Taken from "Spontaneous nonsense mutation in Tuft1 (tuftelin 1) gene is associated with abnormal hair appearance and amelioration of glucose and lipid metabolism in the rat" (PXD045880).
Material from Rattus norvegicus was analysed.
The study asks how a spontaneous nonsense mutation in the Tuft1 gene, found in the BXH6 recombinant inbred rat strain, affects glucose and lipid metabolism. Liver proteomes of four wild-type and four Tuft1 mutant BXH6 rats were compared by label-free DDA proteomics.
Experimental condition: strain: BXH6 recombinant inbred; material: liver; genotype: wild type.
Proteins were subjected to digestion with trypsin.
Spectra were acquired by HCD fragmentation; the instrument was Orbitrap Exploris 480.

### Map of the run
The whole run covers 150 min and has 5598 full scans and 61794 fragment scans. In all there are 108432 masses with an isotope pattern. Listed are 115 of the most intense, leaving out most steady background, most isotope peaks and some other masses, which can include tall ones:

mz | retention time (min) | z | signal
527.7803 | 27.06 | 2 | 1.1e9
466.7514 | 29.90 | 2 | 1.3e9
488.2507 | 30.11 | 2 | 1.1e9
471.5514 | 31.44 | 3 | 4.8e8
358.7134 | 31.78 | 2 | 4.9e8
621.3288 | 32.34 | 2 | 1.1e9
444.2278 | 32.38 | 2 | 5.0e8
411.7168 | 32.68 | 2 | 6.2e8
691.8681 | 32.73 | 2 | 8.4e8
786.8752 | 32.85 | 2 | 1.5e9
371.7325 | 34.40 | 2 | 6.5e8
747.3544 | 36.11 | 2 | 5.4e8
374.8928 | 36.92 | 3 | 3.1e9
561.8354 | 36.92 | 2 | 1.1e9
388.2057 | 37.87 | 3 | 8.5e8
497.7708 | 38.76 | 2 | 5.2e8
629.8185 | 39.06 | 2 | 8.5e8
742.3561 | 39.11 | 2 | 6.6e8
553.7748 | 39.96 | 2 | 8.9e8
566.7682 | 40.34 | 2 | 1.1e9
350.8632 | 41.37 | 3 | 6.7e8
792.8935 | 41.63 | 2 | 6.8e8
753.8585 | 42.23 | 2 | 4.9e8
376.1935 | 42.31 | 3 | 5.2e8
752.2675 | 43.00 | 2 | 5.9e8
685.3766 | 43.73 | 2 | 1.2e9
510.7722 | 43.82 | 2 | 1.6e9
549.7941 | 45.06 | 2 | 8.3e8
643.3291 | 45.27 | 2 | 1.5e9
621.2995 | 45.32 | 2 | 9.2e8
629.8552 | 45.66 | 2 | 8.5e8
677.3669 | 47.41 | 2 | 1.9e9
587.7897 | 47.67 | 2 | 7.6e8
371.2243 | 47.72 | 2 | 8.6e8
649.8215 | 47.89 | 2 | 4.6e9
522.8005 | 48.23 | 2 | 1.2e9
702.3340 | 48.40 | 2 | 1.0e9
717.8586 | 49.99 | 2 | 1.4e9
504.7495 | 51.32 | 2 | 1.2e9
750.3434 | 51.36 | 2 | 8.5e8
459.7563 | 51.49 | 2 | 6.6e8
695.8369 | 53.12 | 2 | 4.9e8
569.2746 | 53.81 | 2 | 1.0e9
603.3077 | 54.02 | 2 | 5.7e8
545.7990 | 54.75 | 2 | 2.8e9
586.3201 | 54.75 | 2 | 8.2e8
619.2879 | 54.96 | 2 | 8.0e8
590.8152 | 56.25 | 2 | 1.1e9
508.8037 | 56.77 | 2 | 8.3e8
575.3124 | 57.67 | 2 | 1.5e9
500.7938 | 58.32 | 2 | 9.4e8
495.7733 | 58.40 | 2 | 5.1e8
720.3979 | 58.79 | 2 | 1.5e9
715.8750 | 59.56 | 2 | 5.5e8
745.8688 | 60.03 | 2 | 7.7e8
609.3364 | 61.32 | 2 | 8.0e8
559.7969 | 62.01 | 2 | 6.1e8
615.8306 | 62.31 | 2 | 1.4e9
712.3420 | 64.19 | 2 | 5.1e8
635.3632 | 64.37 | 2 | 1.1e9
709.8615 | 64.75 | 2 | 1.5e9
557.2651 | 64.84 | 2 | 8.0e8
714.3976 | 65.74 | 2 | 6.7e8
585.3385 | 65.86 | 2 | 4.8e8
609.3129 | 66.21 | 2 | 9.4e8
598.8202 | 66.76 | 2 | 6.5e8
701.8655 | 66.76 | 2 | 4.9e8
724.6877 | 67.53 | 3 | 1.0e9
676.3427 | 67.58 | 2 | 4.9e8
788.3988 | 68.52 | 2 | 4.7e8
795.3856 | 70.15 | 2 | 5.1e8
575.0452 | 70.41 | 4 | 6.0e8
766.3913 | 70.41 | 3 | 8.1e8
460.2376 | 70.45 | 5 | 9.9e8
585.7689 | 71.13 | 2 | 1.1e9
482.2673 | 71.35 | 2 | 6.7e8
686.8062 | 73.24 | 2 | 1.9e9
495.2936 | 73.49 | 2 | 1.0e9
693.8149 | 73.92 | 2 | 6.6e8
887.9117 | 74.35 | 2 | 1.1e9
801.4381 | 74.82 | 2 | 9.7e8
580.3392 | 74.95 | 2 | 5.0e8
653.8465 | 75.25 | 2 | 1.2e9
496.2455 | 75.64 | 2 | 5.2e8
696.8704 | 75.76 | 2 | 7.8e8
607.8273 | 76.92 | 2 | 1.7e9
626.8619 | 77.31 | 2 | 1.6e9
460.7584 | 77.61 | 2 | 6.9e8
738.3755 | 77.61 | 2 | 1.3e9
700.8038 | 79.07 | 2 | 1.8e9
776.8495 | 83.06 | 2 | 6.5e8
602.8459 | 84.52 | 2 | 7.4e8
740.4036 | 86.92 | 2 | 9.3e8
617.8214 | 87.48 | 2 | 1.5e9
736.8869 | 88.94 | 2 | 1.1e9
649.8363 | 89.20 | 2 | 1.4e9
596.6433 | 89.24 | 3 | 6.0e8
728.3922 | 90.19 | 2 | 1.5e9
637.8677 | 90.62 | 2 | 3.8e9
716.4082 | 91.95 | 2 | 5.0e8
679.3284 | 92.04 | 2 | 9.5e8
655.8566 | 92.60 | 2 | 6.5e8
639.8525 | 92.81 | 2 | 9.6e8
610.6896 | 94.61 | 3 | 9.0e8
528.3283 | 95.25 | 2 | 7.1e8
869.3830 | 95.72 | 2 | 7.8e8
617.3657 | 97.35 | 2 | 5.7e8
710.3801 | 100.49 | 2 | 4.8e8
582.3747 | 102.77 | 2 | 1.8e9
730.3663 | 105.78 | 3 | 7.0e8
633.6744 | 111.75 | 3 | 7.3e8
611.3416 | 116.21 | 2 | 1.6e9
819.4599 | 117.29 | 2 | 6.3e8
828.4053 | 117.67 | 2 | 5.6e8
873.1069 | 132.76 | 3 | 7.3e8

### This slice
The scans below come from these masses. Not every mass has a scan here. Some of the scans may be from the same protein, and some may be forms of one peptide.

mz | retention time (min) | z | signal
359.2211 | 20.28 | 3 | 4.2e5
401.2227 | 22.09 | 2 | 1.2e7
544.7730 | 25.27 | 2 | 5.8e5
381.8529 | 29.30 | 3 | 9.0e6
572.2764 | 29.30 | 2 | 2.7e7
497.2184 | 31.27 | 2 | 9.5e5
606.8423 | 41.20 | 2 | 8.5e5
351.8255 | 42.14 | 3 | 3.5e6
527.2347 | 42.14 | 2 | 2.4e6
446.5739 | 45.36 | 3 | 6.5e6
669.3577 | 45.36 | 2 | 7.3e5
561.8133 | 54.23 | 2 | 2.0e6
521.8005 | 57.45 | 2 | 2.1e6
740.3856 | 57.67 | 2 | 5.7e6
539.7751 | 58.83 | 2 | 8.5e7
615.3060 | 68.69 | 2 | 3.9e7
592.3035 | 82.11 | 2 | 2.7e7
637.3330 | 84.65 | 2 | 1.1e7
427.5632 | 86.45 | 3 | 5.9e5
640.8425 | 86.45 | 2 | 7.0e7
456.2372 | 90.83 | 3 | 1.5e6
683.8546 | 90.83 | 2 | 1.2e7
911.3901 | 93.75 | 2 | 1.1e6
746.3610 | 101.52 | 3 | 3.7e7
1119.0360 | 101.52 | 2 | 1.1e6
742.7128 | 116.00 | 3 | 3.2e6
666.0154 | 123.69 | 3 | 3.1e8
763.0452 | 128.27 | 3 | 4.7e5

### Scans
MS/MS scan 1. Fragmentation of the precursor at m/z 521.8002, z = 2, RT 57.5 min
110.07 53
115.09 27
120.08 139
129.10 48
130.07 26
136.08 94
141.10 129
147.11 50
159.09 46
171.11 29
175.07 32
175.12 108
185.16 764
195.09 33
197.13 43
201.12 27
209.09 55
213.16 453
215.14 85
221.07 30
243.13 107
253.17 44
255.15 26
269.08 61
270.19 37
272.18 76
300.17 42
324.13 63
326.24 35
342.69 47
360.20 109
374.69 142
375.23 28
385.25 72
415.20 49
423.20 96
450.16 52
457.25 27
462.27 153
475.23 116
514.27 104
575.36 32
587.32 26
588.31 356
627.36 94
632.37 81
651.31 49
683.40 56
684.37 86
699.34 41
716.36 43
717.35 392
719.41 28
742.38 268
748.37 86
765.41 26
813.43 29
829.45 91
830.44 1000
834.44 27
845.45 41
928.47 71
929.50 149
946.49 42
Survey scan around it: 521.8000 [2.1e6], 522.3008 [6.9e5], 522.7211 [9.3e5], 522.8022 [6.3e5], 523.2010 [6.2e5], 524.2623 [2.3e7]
Match: IVLEIDNAR (90%) / VILEIDNAR (5%)
Different peptides fit this precursor.
Assigned peaks (first sequence):
mz,ion
175.12,y1
185.16,a2
213.16,b2
215.14,int(LE-CO)
243.13,int(LE)
326.24,b3
360.20,y3
475.23,y4
588.31,y5
683.40,b6
699.34,y6-H2O
717.35,y6
830.44,y7
929.50,y8

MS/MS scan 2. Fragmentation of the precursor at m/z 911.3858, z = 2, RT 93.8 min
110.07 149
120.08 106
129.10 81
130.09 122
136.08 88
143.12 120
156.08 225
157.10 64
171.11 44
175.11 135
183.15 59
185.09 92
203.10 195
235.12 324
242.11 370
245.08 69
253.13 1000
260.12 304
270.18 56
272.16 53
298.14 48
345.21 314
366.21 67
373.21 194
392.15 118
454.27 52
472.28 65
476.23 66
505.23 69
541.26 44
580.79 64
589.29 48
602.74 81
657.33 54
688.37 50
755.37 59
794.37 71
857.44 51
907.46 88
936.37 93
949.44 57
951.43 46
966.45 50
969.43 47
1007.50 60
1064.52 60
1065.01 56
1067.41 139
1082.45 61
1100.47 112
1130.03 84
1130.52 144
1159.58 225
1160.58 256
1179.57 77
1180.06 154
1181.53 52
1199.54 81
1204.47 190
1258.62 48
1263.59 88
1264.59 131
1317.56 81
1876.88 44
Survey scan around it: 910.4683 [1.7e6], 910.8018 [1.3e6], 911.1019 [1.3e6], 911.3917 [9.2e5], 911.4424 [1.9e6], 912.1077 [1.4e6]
Match: DEFLLHMSEEDWDR (90%)
Assigned peaks:
mz,ion
110.07,imm. H
120.08,imm. F
245.08,b2
392.15,b3
476.23,y3
505.23,b4
602.74,y9^2
755.37,b6
936.37,y7
1067.41,y8
1204.47,y9
1317.56,y10

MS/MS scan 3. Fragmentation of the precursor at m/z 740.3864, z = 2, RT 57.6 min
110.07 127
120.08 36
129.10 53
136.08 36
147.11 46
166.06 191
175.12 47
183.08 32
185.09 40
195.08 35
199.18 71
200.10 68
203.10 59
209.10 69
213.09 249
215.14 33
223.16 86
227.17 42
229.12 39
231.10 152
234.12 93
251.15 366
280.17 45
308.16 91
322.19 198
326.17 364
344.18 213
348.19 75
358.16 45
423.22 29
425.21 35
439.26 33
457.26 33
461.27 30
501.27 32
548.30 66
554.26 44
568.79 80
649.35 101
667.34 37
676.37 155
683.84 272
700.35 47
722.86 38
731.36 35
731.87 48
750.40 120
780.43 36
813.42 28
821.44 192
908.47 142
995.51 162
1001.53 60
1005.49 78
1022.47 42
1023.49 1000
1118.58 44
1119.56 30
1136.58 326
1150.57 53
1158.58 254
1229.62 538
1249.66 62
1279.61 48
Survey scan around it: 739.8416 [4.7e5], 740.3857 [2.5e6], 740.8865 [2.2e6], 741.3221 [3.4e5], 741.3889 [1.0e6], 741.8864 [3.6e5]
Match: IHAYSQLLESYR (99%)
Assigned peaks:
mz,ion
110.07,imm. H
136.08,imm. Y
175.12,y1
223.16,a2
251.15,b2
322.19,b3
425.21,y3
554.26,y4
667.34,y5
683.84,y11^2
700.35,b6
731.87,parent-NH3^2
780.43,y6
813.42,b7
908.47,y7
995.51,y8
1158.58,y9
1229.62,y10

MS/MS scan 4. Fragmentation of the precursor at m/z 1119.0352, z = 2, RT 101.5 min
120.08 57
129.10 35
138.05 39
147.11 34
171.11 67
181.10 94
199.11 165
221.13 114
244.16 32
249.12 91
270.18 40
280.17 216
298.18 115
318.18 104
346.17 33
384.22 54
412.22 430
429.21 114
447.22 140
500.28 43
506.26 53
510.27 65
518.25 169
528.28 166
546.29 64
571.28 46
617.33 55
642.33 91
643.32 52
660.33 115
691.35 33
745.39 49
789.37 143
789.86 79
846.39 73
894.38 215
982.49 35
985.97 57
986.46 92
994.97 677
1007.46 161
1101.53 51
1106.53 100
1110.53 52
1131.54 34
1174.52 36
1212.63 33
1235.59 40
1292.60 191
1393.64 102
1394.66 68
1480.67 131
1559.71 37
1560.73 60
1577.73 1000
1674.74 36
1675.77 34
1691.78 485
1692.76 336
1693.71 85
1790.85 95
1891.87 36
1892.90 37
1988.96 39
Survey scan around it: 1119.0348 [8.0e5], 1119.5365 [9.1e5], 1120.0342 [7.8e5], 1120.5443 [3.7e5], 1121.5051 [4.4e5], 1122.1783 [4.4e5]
Match: TFPTVNPSTGEVIC(+45.99)QVAEGNK (99%)
Assigned peaks:
mz,ion
120.08,imm. F
129.10,y1-H2O
147.11,y1
171.11,int(VA)
181.10,int(PT-H2O)
199.11,int(PT)
221.13,a2
249.12,b2
280.17,int(PTV-H2O)
298.18,int(PTV)
318.18,y3
346.17,b3
412.22,int(PTVN)
429.21,b4-H2O
447.22,b4
518.25,y5
528.28,b5-H2O
546.29,b5
617.33,y6
642.33,b6-H2O
643.32,b6-NH3
660.33,b6
745.39,y7
789.37,y15^2
846.39,y16^2
894.38,y8
985.97,y19-H2O^2
986.46,y19-NH3^2
994.97,y19^2
1007.46,y9
1106.53,y10
1110.53,parent-NH3^2
1131.54,b11
1235.59,y11
1292.60,y12
1393.64,y13
1480.67,y14
1559.71,y15-H2O
1577.73,y15
1674.74,y16-NH3
1691.78,y16
1790.85,b17
1891.87,y18
1988.96,y19

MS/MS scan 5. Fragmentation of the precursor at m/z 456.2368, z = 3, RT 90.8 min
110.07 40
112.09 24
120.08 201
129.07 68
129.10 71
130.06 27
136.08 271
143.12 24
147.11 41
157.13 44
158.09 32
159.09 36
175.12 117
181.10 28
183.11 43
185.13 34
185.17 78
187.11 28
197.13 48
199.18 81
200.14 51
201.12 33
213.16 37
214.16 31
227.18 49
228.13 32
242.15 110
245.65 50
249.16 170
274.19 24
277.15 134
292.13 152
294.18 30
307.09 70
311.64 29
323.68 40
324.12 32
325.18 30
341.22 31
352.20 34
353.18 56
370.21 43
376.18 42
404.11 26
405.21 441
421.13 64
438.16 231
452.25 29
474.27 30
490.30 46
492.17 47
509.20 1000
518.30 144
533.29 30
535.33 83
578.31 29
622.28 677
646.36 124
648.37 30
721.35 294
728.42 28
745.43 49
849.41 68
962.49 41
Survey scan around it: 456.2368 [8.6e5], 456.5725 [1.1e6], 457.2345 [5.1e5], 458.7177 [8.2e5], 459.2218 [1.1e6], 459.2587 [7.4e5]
Match: IYQLQVLANC(+45.99)R (99%)
Assigned peaks:
mz,ion
112.09,imm. R-NH3
136.08,imm. Y
157.13,int(LA-CO)
158.09,y1-NH3
175.12,y1
185.13,int(LA)
185.17,int(VL-CO)
200.14,int(QV-CO)
213.16,int(VL)
214.16,int(QL-CO)
228.13,int(QV)
242.15,int(QL)
249.16,a2
277.15,b2
292.13,int(YQ)
307.09,y2-NH3
311.64,y5^2
324.12,y2
341.22,int(LQV)
370.21,int(QLQ)
405.21,b3
421.13,y3-NH3
438.16,y3
492.17,y4-NH3
509.20,y4
518.30,b4
622.28,y5
646.36,b5
721.35,y6
745.43,b6
849.41,y7
962.49,y8

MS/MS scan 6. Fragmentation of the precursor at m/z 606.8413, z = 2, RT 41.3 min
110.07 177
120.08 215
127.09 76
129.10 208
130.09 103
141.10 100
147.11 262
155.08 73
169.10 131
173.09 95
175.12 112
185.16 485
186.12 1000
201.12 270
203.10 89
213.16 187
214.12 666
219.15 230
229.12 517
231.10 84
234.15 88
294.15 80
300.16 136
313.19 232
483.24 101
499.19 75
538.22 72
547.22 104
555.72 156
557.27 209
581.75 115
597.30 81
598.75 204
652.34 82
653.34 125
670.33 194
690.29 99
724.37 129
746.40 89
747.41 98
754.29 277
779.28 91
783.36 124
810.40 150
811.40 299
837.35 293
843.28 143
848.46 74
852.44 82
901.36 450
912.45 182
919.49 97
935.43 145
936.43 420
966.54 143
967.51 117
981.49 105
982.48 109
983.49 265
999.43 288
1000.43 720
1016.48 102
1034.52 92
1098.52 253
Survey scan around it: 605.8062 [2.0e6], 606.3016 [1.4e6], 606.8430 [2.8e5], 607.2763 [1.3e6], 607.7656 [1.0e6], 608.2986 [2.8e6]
Match: FVENHLGVAVK (90%)
Assigned peaks:
mz,ion
110.07,imm. H
120.08,imm. F
129.10,y1-H2O
130.09,y1-NH3
147.11,y1
219.15,a2
966.54,y9
967.51,b9

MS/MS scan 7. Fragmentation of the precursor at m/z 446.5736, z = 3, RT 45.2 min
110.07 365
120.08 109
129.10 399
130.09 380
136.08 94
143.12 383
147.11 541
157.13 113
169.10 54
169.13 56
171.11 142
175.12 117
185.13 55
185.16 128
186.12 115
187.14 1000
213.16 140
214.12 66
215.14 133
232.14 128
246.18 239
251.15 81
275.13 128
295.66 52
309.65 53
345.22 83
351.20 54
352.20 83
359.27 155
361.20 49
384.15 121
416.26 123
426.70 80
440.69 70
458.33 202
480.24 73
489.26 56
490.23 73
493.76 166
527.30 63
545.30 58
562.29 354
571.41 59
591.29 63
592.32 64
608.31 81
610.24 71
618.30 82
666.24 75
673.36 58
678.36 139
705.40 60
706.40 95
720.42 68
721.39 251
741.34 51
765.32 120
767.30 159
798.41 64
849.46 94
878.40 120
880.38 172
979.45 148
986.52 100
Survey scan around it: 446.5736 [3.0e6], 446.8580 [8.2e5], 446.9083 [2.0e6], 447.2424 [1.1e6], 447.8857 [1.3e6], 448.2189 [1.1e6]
Match: TLHHEC(+45.99)IVLVK (99%)
Assigned peaks:
mz,ion
110.07,imm. H
129.10,y1-H2O
130.09,y1-NH3
147.11,y1
185.16,int(IV-CO)
187.14,a2
213.16,int(IV)
215.14,b2
246.18,y2
251.15,int(LH)
275.13,int(HH)
309.65,b5^2
352.20,b3
359.27,y3
384.15,b6^2
440.69,b7^2
458.33,y4
489.26,b4
490.23,b8^2
493.76,y8^2
562.29,y9^2
571.41,y5
618.30,b5
720.42,y6
767.30,b6
849.46,y7
880.38,b7
979.45,b8
986.52,y8

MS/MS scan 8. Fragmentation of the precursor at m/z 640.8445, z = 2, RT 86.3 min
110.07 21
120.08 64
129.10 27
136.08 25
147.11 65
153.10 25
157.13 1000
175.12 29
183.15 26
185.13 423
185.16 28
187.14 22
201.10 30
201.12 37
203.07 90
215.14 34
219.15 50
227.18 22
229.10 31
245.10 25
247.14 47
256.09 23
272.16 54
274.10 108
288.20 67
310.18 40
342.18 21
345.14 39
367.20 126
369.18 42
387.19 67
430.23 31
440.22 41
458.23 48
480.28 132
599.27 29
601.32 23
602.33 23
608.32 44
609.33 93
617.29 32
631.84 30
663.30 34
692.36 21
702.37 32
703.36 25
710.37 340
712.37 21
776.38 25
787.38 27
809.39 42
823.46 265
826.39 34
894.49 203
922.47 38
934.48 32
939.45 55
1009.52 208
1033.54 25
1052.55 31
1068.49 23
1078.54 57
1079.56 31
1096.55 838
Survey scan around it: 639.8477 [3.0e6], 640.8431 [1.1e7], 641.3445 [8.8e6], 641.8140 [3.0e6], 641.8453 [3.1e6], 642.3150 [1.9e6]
Match: ALSDALTELGYK (99%)
Assigned peaks:
mz,ion
129.10,y1-H2O
136.08,imm. Y
147.11,y1
157.13,a2
185.13,b2
187.14,int(LT-CO)
201.12,int(LS)
203.07,int(SD)
215.14,int(LT)
256.09,int(SDA-H2O)
272.16,b3
274.10,int(SDA)
310.18,y2
367.20,y3
369.18,b4-H2O
387.19,b4
430.23,a5
440.22,b5-H2O
458.23,b5
480.28,y4
609.33,y5
631.84,parent-H2O^2
692.36,y6-H2O
710.37,y6
823.46,y7
894.49,y8
1009.52,y9
1078.54,y10-H2O
1096.55,y10

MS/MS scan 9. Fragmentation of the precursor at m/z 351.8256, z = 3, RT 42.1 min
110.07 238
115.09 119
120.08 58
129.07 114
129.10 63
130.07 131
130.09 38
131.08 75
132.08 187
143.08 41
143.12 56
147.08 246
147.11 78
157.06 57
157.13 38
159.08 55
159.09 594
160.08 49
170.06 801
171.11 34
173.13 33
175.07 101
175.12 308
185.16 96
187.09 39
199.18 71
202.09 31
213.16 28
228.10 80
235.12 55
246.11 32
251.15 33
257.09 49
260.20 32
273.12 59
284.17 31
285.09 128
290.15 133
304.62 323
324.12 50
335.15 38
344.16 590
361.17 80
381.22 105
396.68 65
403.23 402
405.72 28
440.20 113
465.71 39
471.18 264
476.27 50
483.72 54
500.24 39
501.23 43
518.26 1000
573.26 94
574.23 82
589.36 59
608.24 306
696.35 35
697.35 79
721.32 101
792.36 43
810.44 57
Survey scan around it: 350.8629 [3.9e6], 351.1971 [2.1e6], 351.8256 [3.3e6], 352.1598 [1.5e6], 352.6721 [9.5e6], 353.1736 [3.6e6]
Match: SSSALHFC(+45.99)R (99%)
Assigned peaks:
mz,ion
110.07,imm. H
120.08,imm. F
147.08,a2
157.06,b2-H2O
175.07,b2
175.12,y1
228.10,int(SSA-H2O)
246.11,int(SSA)
304.62,y4^2
324.12,y2
361.17,y5^2
396.68,y6^2
440.20,y7^2
471.18,y3
483.72,y8^2
608.24,y4
721.32,y5
792.36,y6

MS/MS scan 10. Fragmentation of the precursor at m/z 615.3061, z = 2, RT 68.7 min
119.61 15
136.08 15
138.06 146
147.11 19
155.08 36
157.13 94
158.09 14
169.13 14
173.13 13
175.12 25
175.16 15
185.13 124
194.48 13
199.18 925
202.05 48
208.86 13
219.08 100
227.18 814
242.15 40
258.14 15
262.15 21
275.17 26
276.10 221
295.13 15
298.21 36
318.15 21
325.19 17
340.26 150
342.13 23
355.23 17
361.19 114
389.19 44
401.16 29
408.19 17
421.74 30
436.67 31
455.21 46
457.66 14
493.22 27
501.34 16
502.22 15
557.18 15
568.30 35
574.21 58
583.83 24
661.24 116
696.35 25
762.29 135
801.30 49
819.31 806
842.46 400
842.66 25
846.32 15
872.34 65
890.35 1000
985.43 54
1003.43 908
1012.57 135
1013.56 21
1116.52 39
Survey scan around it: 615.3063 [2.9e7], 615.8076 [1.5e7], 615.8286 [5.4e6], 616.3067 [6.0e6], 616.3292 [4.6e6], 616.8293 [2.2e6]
Match: LIIAGTSC(+45.99)YSR (99%)
Assigned peaks:
mz,ion
136.08,imm. Y
157.13,int(IA-CO)
158.09,y1-NH3
175.12,y1
185.13,int(IA)
199.18,a2
227.18,b2
242.15,int(IAG)
262.15,y2
298.21,int(IIA)
340.26,b3
355.23,int(IIAG)
401.16,y7-H2O^2
408.19,y3-NH3
436.67,y8-H2O^2
493.22,y9-H2O^2
502.22,y9^2
557.18,y4-NH3
574.21,y4
661.24,y5
762.29,y6
801.30,y7-H2O
819.31,y7
872.34,y8-H2O
890.35,y8
985.43,y9-H2O
1003.43,y9
1116.52,y10
Another precursor seems to contribute: AM(+15.99)GLPEDLIQK, 2+, precursor 615.83. Ions: y1 147.11, b2 219.08, y2 275.17, b3 276.10, b4 389.19, y4 501.34, y7 842.46, y9 1012.57

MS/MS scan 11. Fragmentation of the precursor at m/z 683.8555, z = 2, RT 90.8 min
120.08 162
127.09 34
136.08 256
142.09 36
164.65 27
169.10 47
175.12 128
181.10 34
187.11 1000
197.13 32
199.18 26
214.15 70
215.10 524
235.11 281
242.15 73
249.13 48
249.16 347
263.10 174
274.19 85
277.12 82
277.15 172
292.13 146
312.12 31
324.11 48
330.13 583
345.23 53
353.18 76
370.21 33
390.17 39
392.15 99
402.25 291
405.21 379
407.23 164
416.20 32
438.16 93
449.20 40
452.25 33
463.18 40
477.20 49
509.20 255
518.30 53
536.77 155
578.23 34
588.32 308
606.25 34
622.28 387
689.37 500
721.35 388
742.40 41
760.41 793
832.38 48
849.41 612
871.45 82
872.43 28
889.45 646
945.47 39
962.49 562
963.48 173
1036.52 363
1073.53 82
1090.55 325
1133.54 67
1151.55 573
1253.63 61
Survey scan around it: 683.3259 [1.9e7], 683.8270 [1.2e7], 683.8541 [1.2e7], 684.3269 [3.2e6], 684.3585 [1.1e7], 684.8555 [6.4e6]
The same neutral mass as scan 5, in a different charge state and at about the same time. The peaks in common include scan 5's y1, y2, y3, y4, y5, y6, y7 and y8.
Match: IYQLQVLANC(+45.99)R (99%)
Assigned peaks:
mz,ion
136.08,imm. Y
175.12,y1
249.16,a2
277.15,b2
324.11,y2
370.21,int(QLQ)
405.21,b3
438.16,y3
509.20,y4
518.30,b4
622.28,y5
721.35,y6
832.38,y7-NH3
849.41,y7
945.47,y8-NH3
962.49,y8
1073.53,y9-NH3
1090.55,y9
Another precursor seems to contribute: DVDFEATWGAVR, 2+, precursor 683.33. Ions: b2 215.10, y2 274.19, b3 330.13, y3 345.23, y4 402.25, b4 477.20, y5 588.32, y6 689.37, y7 760.41, y8 889.45, y9 1036.52, y10 1151.55

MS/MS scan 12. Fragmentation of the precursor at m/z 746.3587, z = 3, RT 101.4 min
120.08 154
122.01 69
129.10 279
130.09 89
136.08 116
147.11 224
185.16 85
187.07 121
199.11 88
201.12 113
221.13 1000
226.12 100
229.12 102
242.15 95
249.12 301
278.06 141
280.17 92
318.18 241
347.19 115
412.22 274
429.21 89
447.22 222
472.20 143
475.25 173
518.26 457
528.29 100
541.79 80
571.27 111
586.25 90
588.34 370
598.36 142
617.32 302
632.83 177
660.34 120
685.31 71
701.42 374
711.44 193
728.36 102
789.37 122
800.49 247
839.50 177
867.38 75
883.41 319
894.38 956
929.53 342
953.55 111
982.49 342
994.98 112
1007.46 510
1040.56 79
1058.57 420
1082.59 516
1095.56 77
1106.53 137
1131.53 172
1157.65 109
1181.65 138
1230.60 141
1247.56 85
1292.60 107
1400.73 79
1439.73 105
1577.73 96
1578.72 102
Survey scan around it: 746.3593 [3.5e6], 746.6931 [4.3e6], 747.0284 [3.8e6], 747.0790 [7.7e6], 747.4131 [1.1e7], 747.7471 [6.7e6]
The same neutral mass as scan 4, in a different charge state and at about the same time. The peaks in common include that scan's y6, y8, y9, y10, y12, y15, y15^2 and y19^2.
Match: TFPTVNPSTGEVIC(+45.99)QVAEGNK (99%)
Assigned peaks:
mz,ion
120.08,imm. F
129.10,y1-H2O
130.09,y1-NH3
147.11,y1
187.07,int(GE)
199.11,int(PT)
201.12,int(TV)
221.13,a2
229.12,int(EV)
249.12,b2
278.06,int(C(+45.99)Q)
318.18,y3
412.22,int(PTVN)
429.21,b4-H2O
447.22,b4
472.20,int(PSTGE)
518.26,y5
528.29,b5-H2O
571.27,int(PSTGEV)
617.32,y6
660.34,b6
728.36,y7-NH3
789.37,y15^2
894.38,y8
994.98,y19^2
1007.46,y9
1106.53,y10
1131.53,b11
1230.60,b12
1292.60,y12
1577.73,y15
1578.72,y15+i

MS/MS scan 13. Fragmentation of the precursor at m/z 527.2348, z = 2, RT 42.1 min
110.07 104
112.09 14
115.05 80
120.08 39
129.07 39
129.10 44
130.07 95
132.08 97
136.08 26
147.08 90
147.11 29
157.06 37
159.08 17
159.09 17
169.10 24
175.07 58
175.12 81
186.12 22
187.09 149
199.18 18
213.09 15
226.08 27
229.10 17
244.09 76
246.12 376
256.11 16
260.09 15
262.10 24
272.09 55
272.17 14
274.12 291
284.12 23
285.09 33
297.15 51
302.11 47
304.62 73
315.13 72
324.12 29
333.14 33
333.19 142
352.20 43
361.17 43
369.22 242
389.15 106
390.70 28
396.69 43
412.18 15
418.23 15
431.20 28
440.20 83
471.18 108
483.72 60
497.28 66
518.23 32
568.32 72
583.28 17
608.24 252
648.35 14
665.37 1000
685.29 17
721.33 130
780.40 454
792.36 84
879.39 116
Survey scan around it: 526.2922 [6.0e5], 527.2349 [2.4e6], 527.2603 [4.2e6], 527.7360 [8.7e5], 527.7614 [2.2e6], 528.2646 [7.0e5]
The same neutral mass as scan 9, at another charge and at about the same time. The peaks in common include scan 9's y4, y4^2, y5, y5^2, y6, y6^2, y7^2 and y8^2.
Match: SSSALHFC(+45.99)R (99%)
Assigned peaks:
mz,ion
110.07,imm. H
112.09,imm. R-NH3
120.08,imm. F
147.08,a2
157.06,b2-H2O
175.07,b2
175.12,y1
244.09,b3-H2O
262.10,b3
304.62,y4^2
315.13,b4-H2O
324.12,y2
333.14,b4
361.17,y5^2
396.69,y6^2
431.20,y7-H2O^2
440.20,y7^2
471.18,y3
483.72,y8^2
518.23,parent-H2O^2
583.28,b6
608.24,y4
721.33,y5
792.36,y6
879.39,y7
Another precursor seems to contribute: SWDPAQPPR, 2+, precursor 527.26. Ions: b2 274.12, y3 369.22, b3 389.15, y4 497.28, y5 568.32, y6 665.37, b6 685.29, y7 780.40

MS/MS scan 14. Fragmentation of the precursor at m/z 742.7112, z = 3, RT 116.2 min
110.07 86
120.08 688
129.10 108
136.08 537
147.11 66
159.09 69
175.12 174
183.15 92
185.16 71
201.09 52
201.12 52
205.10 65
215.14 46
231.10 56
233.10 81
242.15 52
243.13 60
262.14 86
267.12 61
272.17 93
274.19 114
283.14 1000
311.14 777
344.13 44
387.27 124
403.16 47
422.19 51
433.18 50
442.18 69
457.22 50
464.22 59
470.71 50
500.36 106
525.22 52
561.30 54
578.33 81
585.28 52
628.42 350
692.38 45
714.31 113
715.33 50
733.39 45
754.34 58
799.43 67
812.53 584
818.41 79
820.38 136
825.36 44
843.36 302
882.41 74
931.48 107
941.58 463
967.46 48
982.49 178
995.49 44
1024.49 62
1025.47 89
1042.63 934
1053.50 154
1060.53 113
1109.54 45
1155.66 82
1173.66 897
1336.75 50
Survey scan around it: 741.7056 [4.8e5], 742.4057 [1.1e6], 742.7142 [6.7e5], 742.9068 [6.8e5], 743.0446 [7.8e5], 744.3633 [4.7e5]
Match: HTAFQEEPILELEQWIDK (99%)
Assigned peaks:
mz,ion
110.07,imm. H
120.08,imm. F
129.10,y1-H2O
147.11,y1
159.09,imm. W
262.14,y2
422.19,b7^2
457.22,b4
470.71,b8^2
561.30,y4
585.28,b5
692.38,y11^2
714.31,b6
818.41,y6
825.36,b7-H2O
843.36,b7
931.48,y7
1053.50,b9
1060.53,y8
Another precursor seems to contribute: FYMTEAIQLIVR, 2+, precursor 742.41. Ions: y1 175.12, y2 274.19, b2 311.14, y3 387.27, b3 442.18, y4 500.36, y5 628.42, y7 812.53, y8 941.58, y9 1042.63, y10 1173.66

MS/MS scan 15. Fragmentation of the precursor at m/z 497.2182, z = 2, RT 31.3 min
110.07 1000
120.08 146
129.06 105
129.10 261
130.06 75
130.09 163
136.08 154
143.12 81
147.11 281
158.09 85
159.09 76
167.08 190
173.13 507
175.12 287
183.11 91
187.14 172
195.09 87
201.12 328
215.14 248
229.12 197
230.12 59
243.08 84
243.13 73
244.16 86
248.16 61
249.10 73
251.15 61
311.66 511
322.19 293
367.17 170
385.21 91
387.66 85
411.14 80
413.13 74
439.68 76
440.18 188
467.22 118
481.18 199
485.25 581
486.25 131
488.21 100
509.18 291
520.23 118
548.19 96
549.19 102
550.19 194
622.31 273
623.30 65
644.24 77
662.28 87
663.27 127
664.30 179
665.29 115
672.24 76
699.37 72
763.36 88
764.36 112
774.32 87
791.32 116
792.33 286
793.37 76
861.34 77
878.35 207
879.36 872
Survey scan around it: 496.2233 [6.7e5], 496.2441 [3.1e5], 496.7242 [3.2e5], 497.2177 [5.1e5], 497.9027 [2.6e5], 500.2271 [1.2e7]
Match: no peptide assigned

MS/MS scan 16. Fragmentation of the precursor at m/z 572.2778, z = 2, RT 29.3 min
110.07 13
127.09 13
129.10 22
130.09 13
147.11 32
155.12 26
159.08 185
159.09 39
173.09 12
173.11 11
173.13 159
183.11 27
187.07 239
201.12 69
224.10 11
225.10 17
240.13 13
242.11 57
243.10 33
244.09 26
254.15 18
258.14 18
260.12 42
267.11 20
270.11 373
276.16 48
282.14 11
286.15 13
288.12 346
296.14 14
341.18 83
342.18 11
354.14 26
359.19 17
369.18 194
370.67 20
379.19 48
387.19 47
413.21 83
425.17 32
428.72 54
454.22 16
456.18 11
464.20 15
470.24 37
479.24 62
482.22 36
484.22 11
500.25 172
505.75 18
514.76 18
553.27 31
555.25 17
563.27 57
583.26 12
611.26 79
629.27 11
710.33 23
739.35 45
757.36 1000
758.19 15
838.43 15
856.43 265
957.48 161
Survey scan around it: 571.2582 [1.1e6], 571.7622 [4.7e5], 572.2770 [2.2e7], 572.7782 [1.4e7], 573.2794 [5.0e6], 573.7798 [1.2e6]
Match: DATVWASHEK (99%)
Assigned peaks:
mz,ion
110.07,imm. H
129.10,y1-H2O
130.09,y1-NH3
147.11,y1
159.08,a2
159.09,imm. W
173.09,int(AT)
173.13,int(TV-CO)
183.11,int(TV-H2O)
187.07,b2
201.12,int(TV)
225.10,int(SH)
258.14,y2-H2O
260.12,a3
267.11,int(HE)
270.11,b3-H2O
276.16,y2
286.15,int(VW)
288.12,b3
296.14,int(ASH)
354.14,int(SHE)
359.19,a4
369.18,b4-H2O
370.67,y6-NH3^2
379.19,y6^2
387.19,b4
413.21,y3
425.17,int(ASHE)
428.72,y7^2
470.24,y8-H2O^2
479.24,y8^2
500.25,y4
505.75,y9-H2O^2
514.76,y9^2
553.27,y5-H2O
555.25,b5-H2O
563.27,parent-H2O^2
739.35,y6-H2O
757.36,y6
838.43,y7-H2O
856.43,y7
957.48,y8

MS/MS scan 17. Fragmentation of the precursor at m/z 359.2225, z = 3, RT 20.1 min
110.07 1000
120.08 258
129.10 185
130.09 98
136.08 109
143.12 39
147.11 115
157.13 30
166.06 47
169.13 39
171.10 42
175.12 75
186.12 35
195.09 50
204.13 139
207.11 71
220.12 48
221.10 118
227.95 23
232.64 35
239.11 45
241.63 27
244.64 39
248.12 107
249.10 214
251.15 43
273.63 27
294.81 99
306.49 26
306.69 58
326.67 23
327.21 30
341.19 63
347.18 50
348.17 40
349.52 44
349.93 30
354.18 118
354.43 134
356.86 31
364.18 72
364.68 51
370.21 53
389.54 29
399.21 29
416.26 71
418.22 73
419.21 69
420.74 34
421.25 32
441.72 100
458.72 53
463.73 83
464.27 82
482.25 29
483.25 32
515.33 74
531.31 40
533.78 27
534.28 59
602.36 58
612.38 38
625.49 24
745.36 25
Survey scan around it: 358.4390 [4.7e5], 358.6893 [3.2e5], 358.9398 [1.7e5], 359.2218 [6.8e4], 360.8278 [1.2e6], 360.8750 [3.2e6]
Match: RVAHPVQLR (90%)
Assigned peaks:
mz,ion
110.07,imm. H
120.08,b2-NH3^2
175.12,y1
232.64,b4^2
306.69,y5^2
327.21,b3
416.26,y3
464.27,b4
515.33,y4
612.38,y5

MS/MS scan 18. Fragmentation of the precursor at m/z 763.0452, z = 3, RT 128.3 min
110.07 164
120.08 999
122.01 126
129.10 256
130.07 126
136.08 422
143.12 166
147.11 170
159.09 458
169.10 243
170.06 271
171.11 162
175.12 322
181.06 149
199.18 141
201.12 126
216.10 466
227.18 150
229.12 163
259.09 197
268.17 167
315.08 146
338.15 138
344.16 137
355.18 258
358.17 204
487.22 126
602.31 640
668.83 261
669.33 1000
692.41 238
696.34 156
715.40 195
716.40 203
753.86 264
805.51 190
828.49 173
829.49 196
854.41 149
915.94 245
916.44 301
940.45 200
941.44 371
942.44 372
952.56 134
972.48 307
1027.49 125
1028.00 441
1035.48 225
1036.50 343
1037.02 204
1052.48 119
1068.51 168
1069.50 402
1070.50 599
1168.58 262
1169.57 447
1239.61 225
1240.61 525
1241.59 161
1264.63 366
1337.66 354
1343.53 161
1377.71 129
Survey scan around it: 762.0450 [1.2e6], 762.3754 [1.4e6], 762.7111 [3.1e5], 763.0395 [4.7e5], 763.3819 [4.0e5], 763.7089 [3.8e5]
Match: SQQLSNDHIC(+45.99)YFLYQILR (99%)
Assigned peaks:
mz,ion
110.07,imm. H
120.08,imm. F
136.08,imm. Y
175.12,y1
216.10,b2
344.16,b3
692.41,y5
805.51,y6
915.94,y14^2
916.44,y14^2+i
952.56,y7
972.48,y15^2
1027.49,y16-H2O^2
1028.00,y16-NH3^2
1036.50,y16^2
1264.63,y9
1377.71,y10

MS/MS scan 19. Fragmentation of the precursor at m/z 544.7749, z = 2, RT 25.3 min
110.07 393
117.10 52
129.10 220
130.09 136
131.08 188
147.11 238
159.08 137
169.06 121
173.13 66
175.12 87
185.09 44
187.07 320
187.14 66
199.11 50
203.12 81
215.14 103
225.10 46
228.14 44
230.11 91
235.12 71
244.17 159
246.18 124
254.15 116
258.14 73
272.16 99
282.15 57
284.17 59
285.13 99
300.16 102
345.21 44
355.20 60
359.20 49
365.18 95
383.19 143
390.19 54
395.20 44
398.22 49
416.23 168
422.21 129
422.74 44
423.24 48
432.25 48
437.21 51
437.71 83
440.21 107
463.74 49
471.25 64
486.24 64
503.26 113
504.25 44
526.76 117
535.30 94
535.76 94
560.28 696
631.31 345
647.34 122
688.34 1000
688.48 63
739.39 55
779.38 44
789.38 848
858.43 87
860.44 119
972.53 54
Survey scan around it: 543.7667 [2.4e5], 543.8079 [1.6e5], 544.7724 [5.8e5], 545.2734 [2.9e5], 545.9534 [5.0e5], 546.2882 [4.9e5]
Match: EGLTGAGSGPSR (99%)
Assigned peaks:
mz,ion
159.08,a2
169.06,b2-H2O
175.12,y1
185.09,int(PS)
187.07,b2
187.14,int(LT-CO)
215.14,int(LT)
230.11,int(TGA)
272.16,a3
282.15,b3-H2O
300.16,b3
359.20,y3
383.19,b4-H2O
395.20,y9^2
398.22,y4-H2O
416.23,y4
440.21,b5-H2O
471.25,y11-H2O^2
503.26,y5
535.76,parent-H2O^2
560.28,y6
631.31,y7
688.34,y8
789.38,y9

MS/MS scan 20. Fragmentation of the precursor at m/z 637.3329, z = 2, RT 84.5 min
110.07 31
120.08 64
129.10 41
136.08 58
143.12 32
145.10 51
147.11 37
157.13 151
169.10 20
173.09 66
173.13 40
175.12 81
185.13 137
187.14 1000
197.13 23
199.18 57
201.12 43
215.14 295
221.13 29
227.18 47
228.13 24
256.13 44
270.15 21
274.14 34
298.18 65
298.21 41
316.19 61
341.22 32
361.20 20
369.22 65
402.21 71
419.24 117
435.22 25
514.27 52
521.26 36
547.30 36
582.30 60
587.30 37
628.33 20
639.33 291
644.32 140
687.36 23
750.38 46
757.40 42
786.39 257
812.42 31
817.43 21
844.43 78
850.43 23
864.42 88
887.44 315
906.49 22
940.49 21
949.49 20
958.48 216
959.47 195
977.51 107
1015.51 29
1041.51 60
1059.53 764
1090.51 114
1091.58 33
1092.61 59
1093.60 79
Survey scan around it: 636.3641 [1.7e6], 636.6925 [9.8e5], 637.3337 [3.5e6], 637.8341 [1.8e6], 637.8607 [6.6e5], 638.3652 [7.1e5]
Match: TITATFGYPFR (99%)
Assigned peaks:
mz,ion
120.08,imm. F
136.08,imm. Y
145.10,int(TA-CO)
173.09,int(TA)
175.12,y1
187.14,a2
197.13,b2-H2O
215.14,b2
256.13,int(TAT-H2O)
274.14,int(TAT)
298.18,b3-H2O
316.19,b3
369.22,b4-H2O
402.21,y3-NH3
419.24,y3
521.26,y9-H2O^2
582.30,y4
639.33,y5
786.39,y6
887.44,y7
958.48,y8
1041.51,y9-H2O
1059.53,y9

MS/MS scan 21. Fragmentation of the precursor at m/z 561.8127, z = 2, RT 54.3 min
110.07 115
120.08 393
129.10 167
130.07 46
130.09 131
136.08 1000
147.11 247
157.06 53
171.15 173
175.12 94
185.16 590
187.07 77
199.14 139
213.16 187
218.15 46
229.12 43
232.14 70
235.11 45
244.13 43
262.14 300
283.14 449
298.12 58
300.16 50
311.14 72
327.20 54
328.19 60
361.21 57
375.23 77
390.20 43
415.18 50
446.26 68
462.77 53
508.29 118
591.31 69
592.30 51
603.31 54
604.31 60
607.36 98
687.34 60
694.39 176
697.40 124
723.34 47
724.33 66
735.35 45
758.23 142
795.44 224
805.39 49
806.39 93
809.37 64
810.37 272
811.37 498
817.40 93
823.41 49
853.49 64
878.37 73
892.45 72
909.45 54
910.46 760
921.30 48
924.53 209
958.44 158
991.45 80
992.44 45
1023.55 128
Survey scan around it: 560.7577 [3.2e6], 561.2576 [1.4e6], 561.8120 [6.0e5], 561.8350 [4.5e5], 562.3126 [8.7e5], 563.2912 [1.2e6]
Match: VLDTSVAYVR (99%)
Assigned peaks:
mz,ion
136.08,imm. Y
175.12,y1
185.16,a2
213.16,b2
328.19,b3
508.29,y4
607.36,y5
694.39,y6
795.44,y7
892.45,y8-H2O
910.46,y8
1023.55,y9

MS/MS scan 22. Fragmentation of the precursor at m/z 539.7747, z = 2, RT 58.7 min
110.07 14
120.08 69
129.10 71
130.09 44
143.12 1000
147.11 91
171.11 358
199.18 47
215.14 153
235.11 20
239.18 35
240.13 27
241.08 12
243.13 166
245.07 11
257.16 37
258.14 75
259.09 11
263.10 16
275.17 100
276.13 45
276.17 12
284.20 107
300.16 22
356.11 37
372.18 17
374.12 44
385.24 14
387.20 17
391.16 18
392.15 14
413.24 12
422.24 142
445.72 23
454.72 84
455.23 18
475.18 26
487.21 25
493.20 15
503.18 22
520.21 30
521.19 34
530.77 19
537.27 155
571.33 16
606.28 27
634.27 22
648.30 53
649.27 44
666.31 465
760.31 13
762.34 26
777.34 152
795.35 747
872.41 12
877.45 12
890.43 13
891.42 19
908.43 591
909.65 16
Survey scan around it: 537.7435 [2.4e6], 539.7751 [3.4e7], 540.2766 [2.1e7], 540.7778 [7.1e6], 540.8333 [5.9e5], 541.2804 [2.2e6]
Match: GLLEEDFQK (99%)
Assigned peaks:
mz,ion
120.08,imm. F
129.10,y1-H2O
130.09,y1-NH3
143.12,a2
147.11,y1
171.11,b2
215.14,int(LE-CO)
235.11,int(DF-CO)
241.08,int(EE-H2O)
243.13,int(LE)
245.07,int(ED)
257.16,y2-H2O
258.14,y2-NH3
259.09,int(EE)
263.10,int(DF)
275.17,y2
276.13,int(FQ)
284.20,b3
372.18,int(LEE)
385.24,a4
391.16,int(DFQ)
413.24,b4
422.24,y3
445.72,y7-H2O^2
454.72,y7^2
487.21,int(LEED)
521.19,int(EEDF)
537.27,y4
648.30,y5-H2O
666.31,y5
777.34,y6-H2O
795.35,y6
890.43,y7-H2O
908.43,y7

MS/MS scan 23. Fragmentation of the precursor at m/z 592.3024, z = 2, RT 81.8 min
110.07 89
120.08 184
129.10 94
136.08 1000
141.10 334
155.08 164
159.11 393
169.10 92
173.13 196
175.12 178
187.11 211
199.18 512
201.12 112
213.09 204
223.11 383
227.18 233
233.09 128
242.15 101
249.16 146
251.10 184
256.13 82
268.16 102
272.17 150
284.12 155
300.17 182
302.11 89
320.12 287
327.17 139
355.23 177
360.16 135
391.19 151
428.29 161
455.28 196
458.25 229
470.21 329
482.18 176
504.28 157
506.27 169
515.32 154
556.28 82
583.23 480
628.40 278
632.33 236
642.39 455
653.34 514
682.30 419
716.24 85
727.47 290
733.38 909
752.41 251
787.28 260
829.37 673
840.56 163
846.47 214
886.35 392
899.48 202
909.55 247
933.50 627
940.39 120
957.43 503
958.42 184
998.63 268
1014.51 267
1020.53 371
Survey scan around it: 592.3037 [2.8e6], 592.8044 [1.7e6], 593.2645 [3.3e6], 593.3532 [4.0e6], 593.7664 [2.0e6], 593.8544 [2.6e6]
Match: LLQFVTGTC(+45.99)R (99%)
Assigned peaks:
mz,ion
120.08,imm. F
175.12,y1
199.18,a2
227.18,b2
355.23,b3
470.21,y8-H2O^2
482.18,y4
583.23,y5
682.30,y6
829.37,y7
940.39,y8-NH3
957.43,y8
Another precursor seems to contribute: APDFVFYAPR, 2+, precursor 591.80. Ions: b2 169.10, b3 284.12, y4 506.27, y5 653.34, y6 752.41, y7 899.48, y8 1014.51

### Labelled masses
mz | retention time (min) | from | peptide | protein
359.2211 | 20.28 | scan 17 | RVAHPVQLR | Kif1b
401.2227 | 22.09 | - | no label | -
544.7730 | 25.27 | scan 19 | EGLTGAGSGPSR | Dnajb2
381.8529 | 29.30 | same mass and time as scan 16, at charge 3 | DATVWASHEK | Shmt1
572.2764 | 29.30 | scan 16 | DATVWASHEK | Shmt1
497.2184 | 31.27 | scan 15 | no label | -
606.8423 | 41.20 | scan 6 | FVENHLGVAVK | Adss1
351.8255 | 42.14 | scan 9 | SSSALHFC(+45.99)R | Mmab
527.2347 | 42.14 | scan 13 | SSSALHFC(+45.99)R | Mmab
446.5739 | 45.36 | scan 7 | TLHHEC(+45.99)IVLVK | Nudt5
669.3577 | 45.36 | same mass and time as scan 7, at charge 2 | TLHHEC(+45.99)IVLVK | Nudt5
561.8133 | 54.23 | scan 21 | VLDTSVAYVR | Kif1b (or a close relative)
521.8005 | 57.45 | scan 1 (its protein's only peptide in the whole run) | IVLEIDNAR | Krt13 (or a close relative), a contaminant (rests on one peptide)
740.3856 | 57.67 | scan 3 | IHAYSQLLESYR | Psmd6
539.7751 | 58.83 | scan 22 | GLLEEDFQK | Shmt1
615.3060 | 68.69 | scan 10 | LIIAGTSC(+45.99)YSR | Shmt1
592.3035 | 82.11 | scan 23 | LLQFVTGTC(+45.99)R | Itch
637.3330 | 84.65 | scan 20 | TITATFGYPFR | Sypl
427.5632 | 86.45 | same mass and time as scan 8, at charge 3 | ALSDALTELGYK | Shmt1
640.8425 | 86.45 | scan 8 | ALSDALTELGYK | Shmt1
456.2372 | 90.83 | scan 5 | IYQLQVLANC(+45.99)R | Shmt1
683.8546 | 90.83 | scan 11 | IYQLQVLANC(+45.99)R | Shmt1
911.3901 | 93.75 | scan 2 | DEFLLHMSEEDWDR | Hsd17b8
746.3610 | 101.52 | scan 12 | TFPTVNPSTGEVIC(+45.99)QVAEGNK | Aldh2
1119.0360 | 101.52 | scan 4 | TFPTVNPSTGEVIC(+45.99)QVAEGNK | Aldh2
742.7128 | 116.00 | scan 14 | HTAFQEEPILELEQWIDK | Mmab
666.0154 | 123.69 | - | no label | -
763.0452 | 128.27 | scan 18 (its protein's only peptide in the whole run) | SQQLSNDHIC(+45.99)YFLYQILR | Mapk3 (rests on one peptide)

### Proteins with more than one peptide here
- Scans 5, 8, 10, 11, 16 and 22: 5 peptides of Serine hydroxymethyltransferase (Shmt1, Q6TXG7). These scans cover residues 208-217, 394-404, 523-545 and 609-617 of its 681 residues.
- Scans 9, 13 and 14: 2 peptides of Metabolism of cobalamin associated B (Mmab, A0ABK0L5G5). These scans cover residues 136-153 and 172-180 of its 259 residues.
- Scans 17 and 21: 2 peptides of Kinesin-like protein KIF1B (Kif1b, O88658). These scans cover residues 611-619 and 1464-1473 of its 1816 residues. 1 of the peptides could also come from a close relative.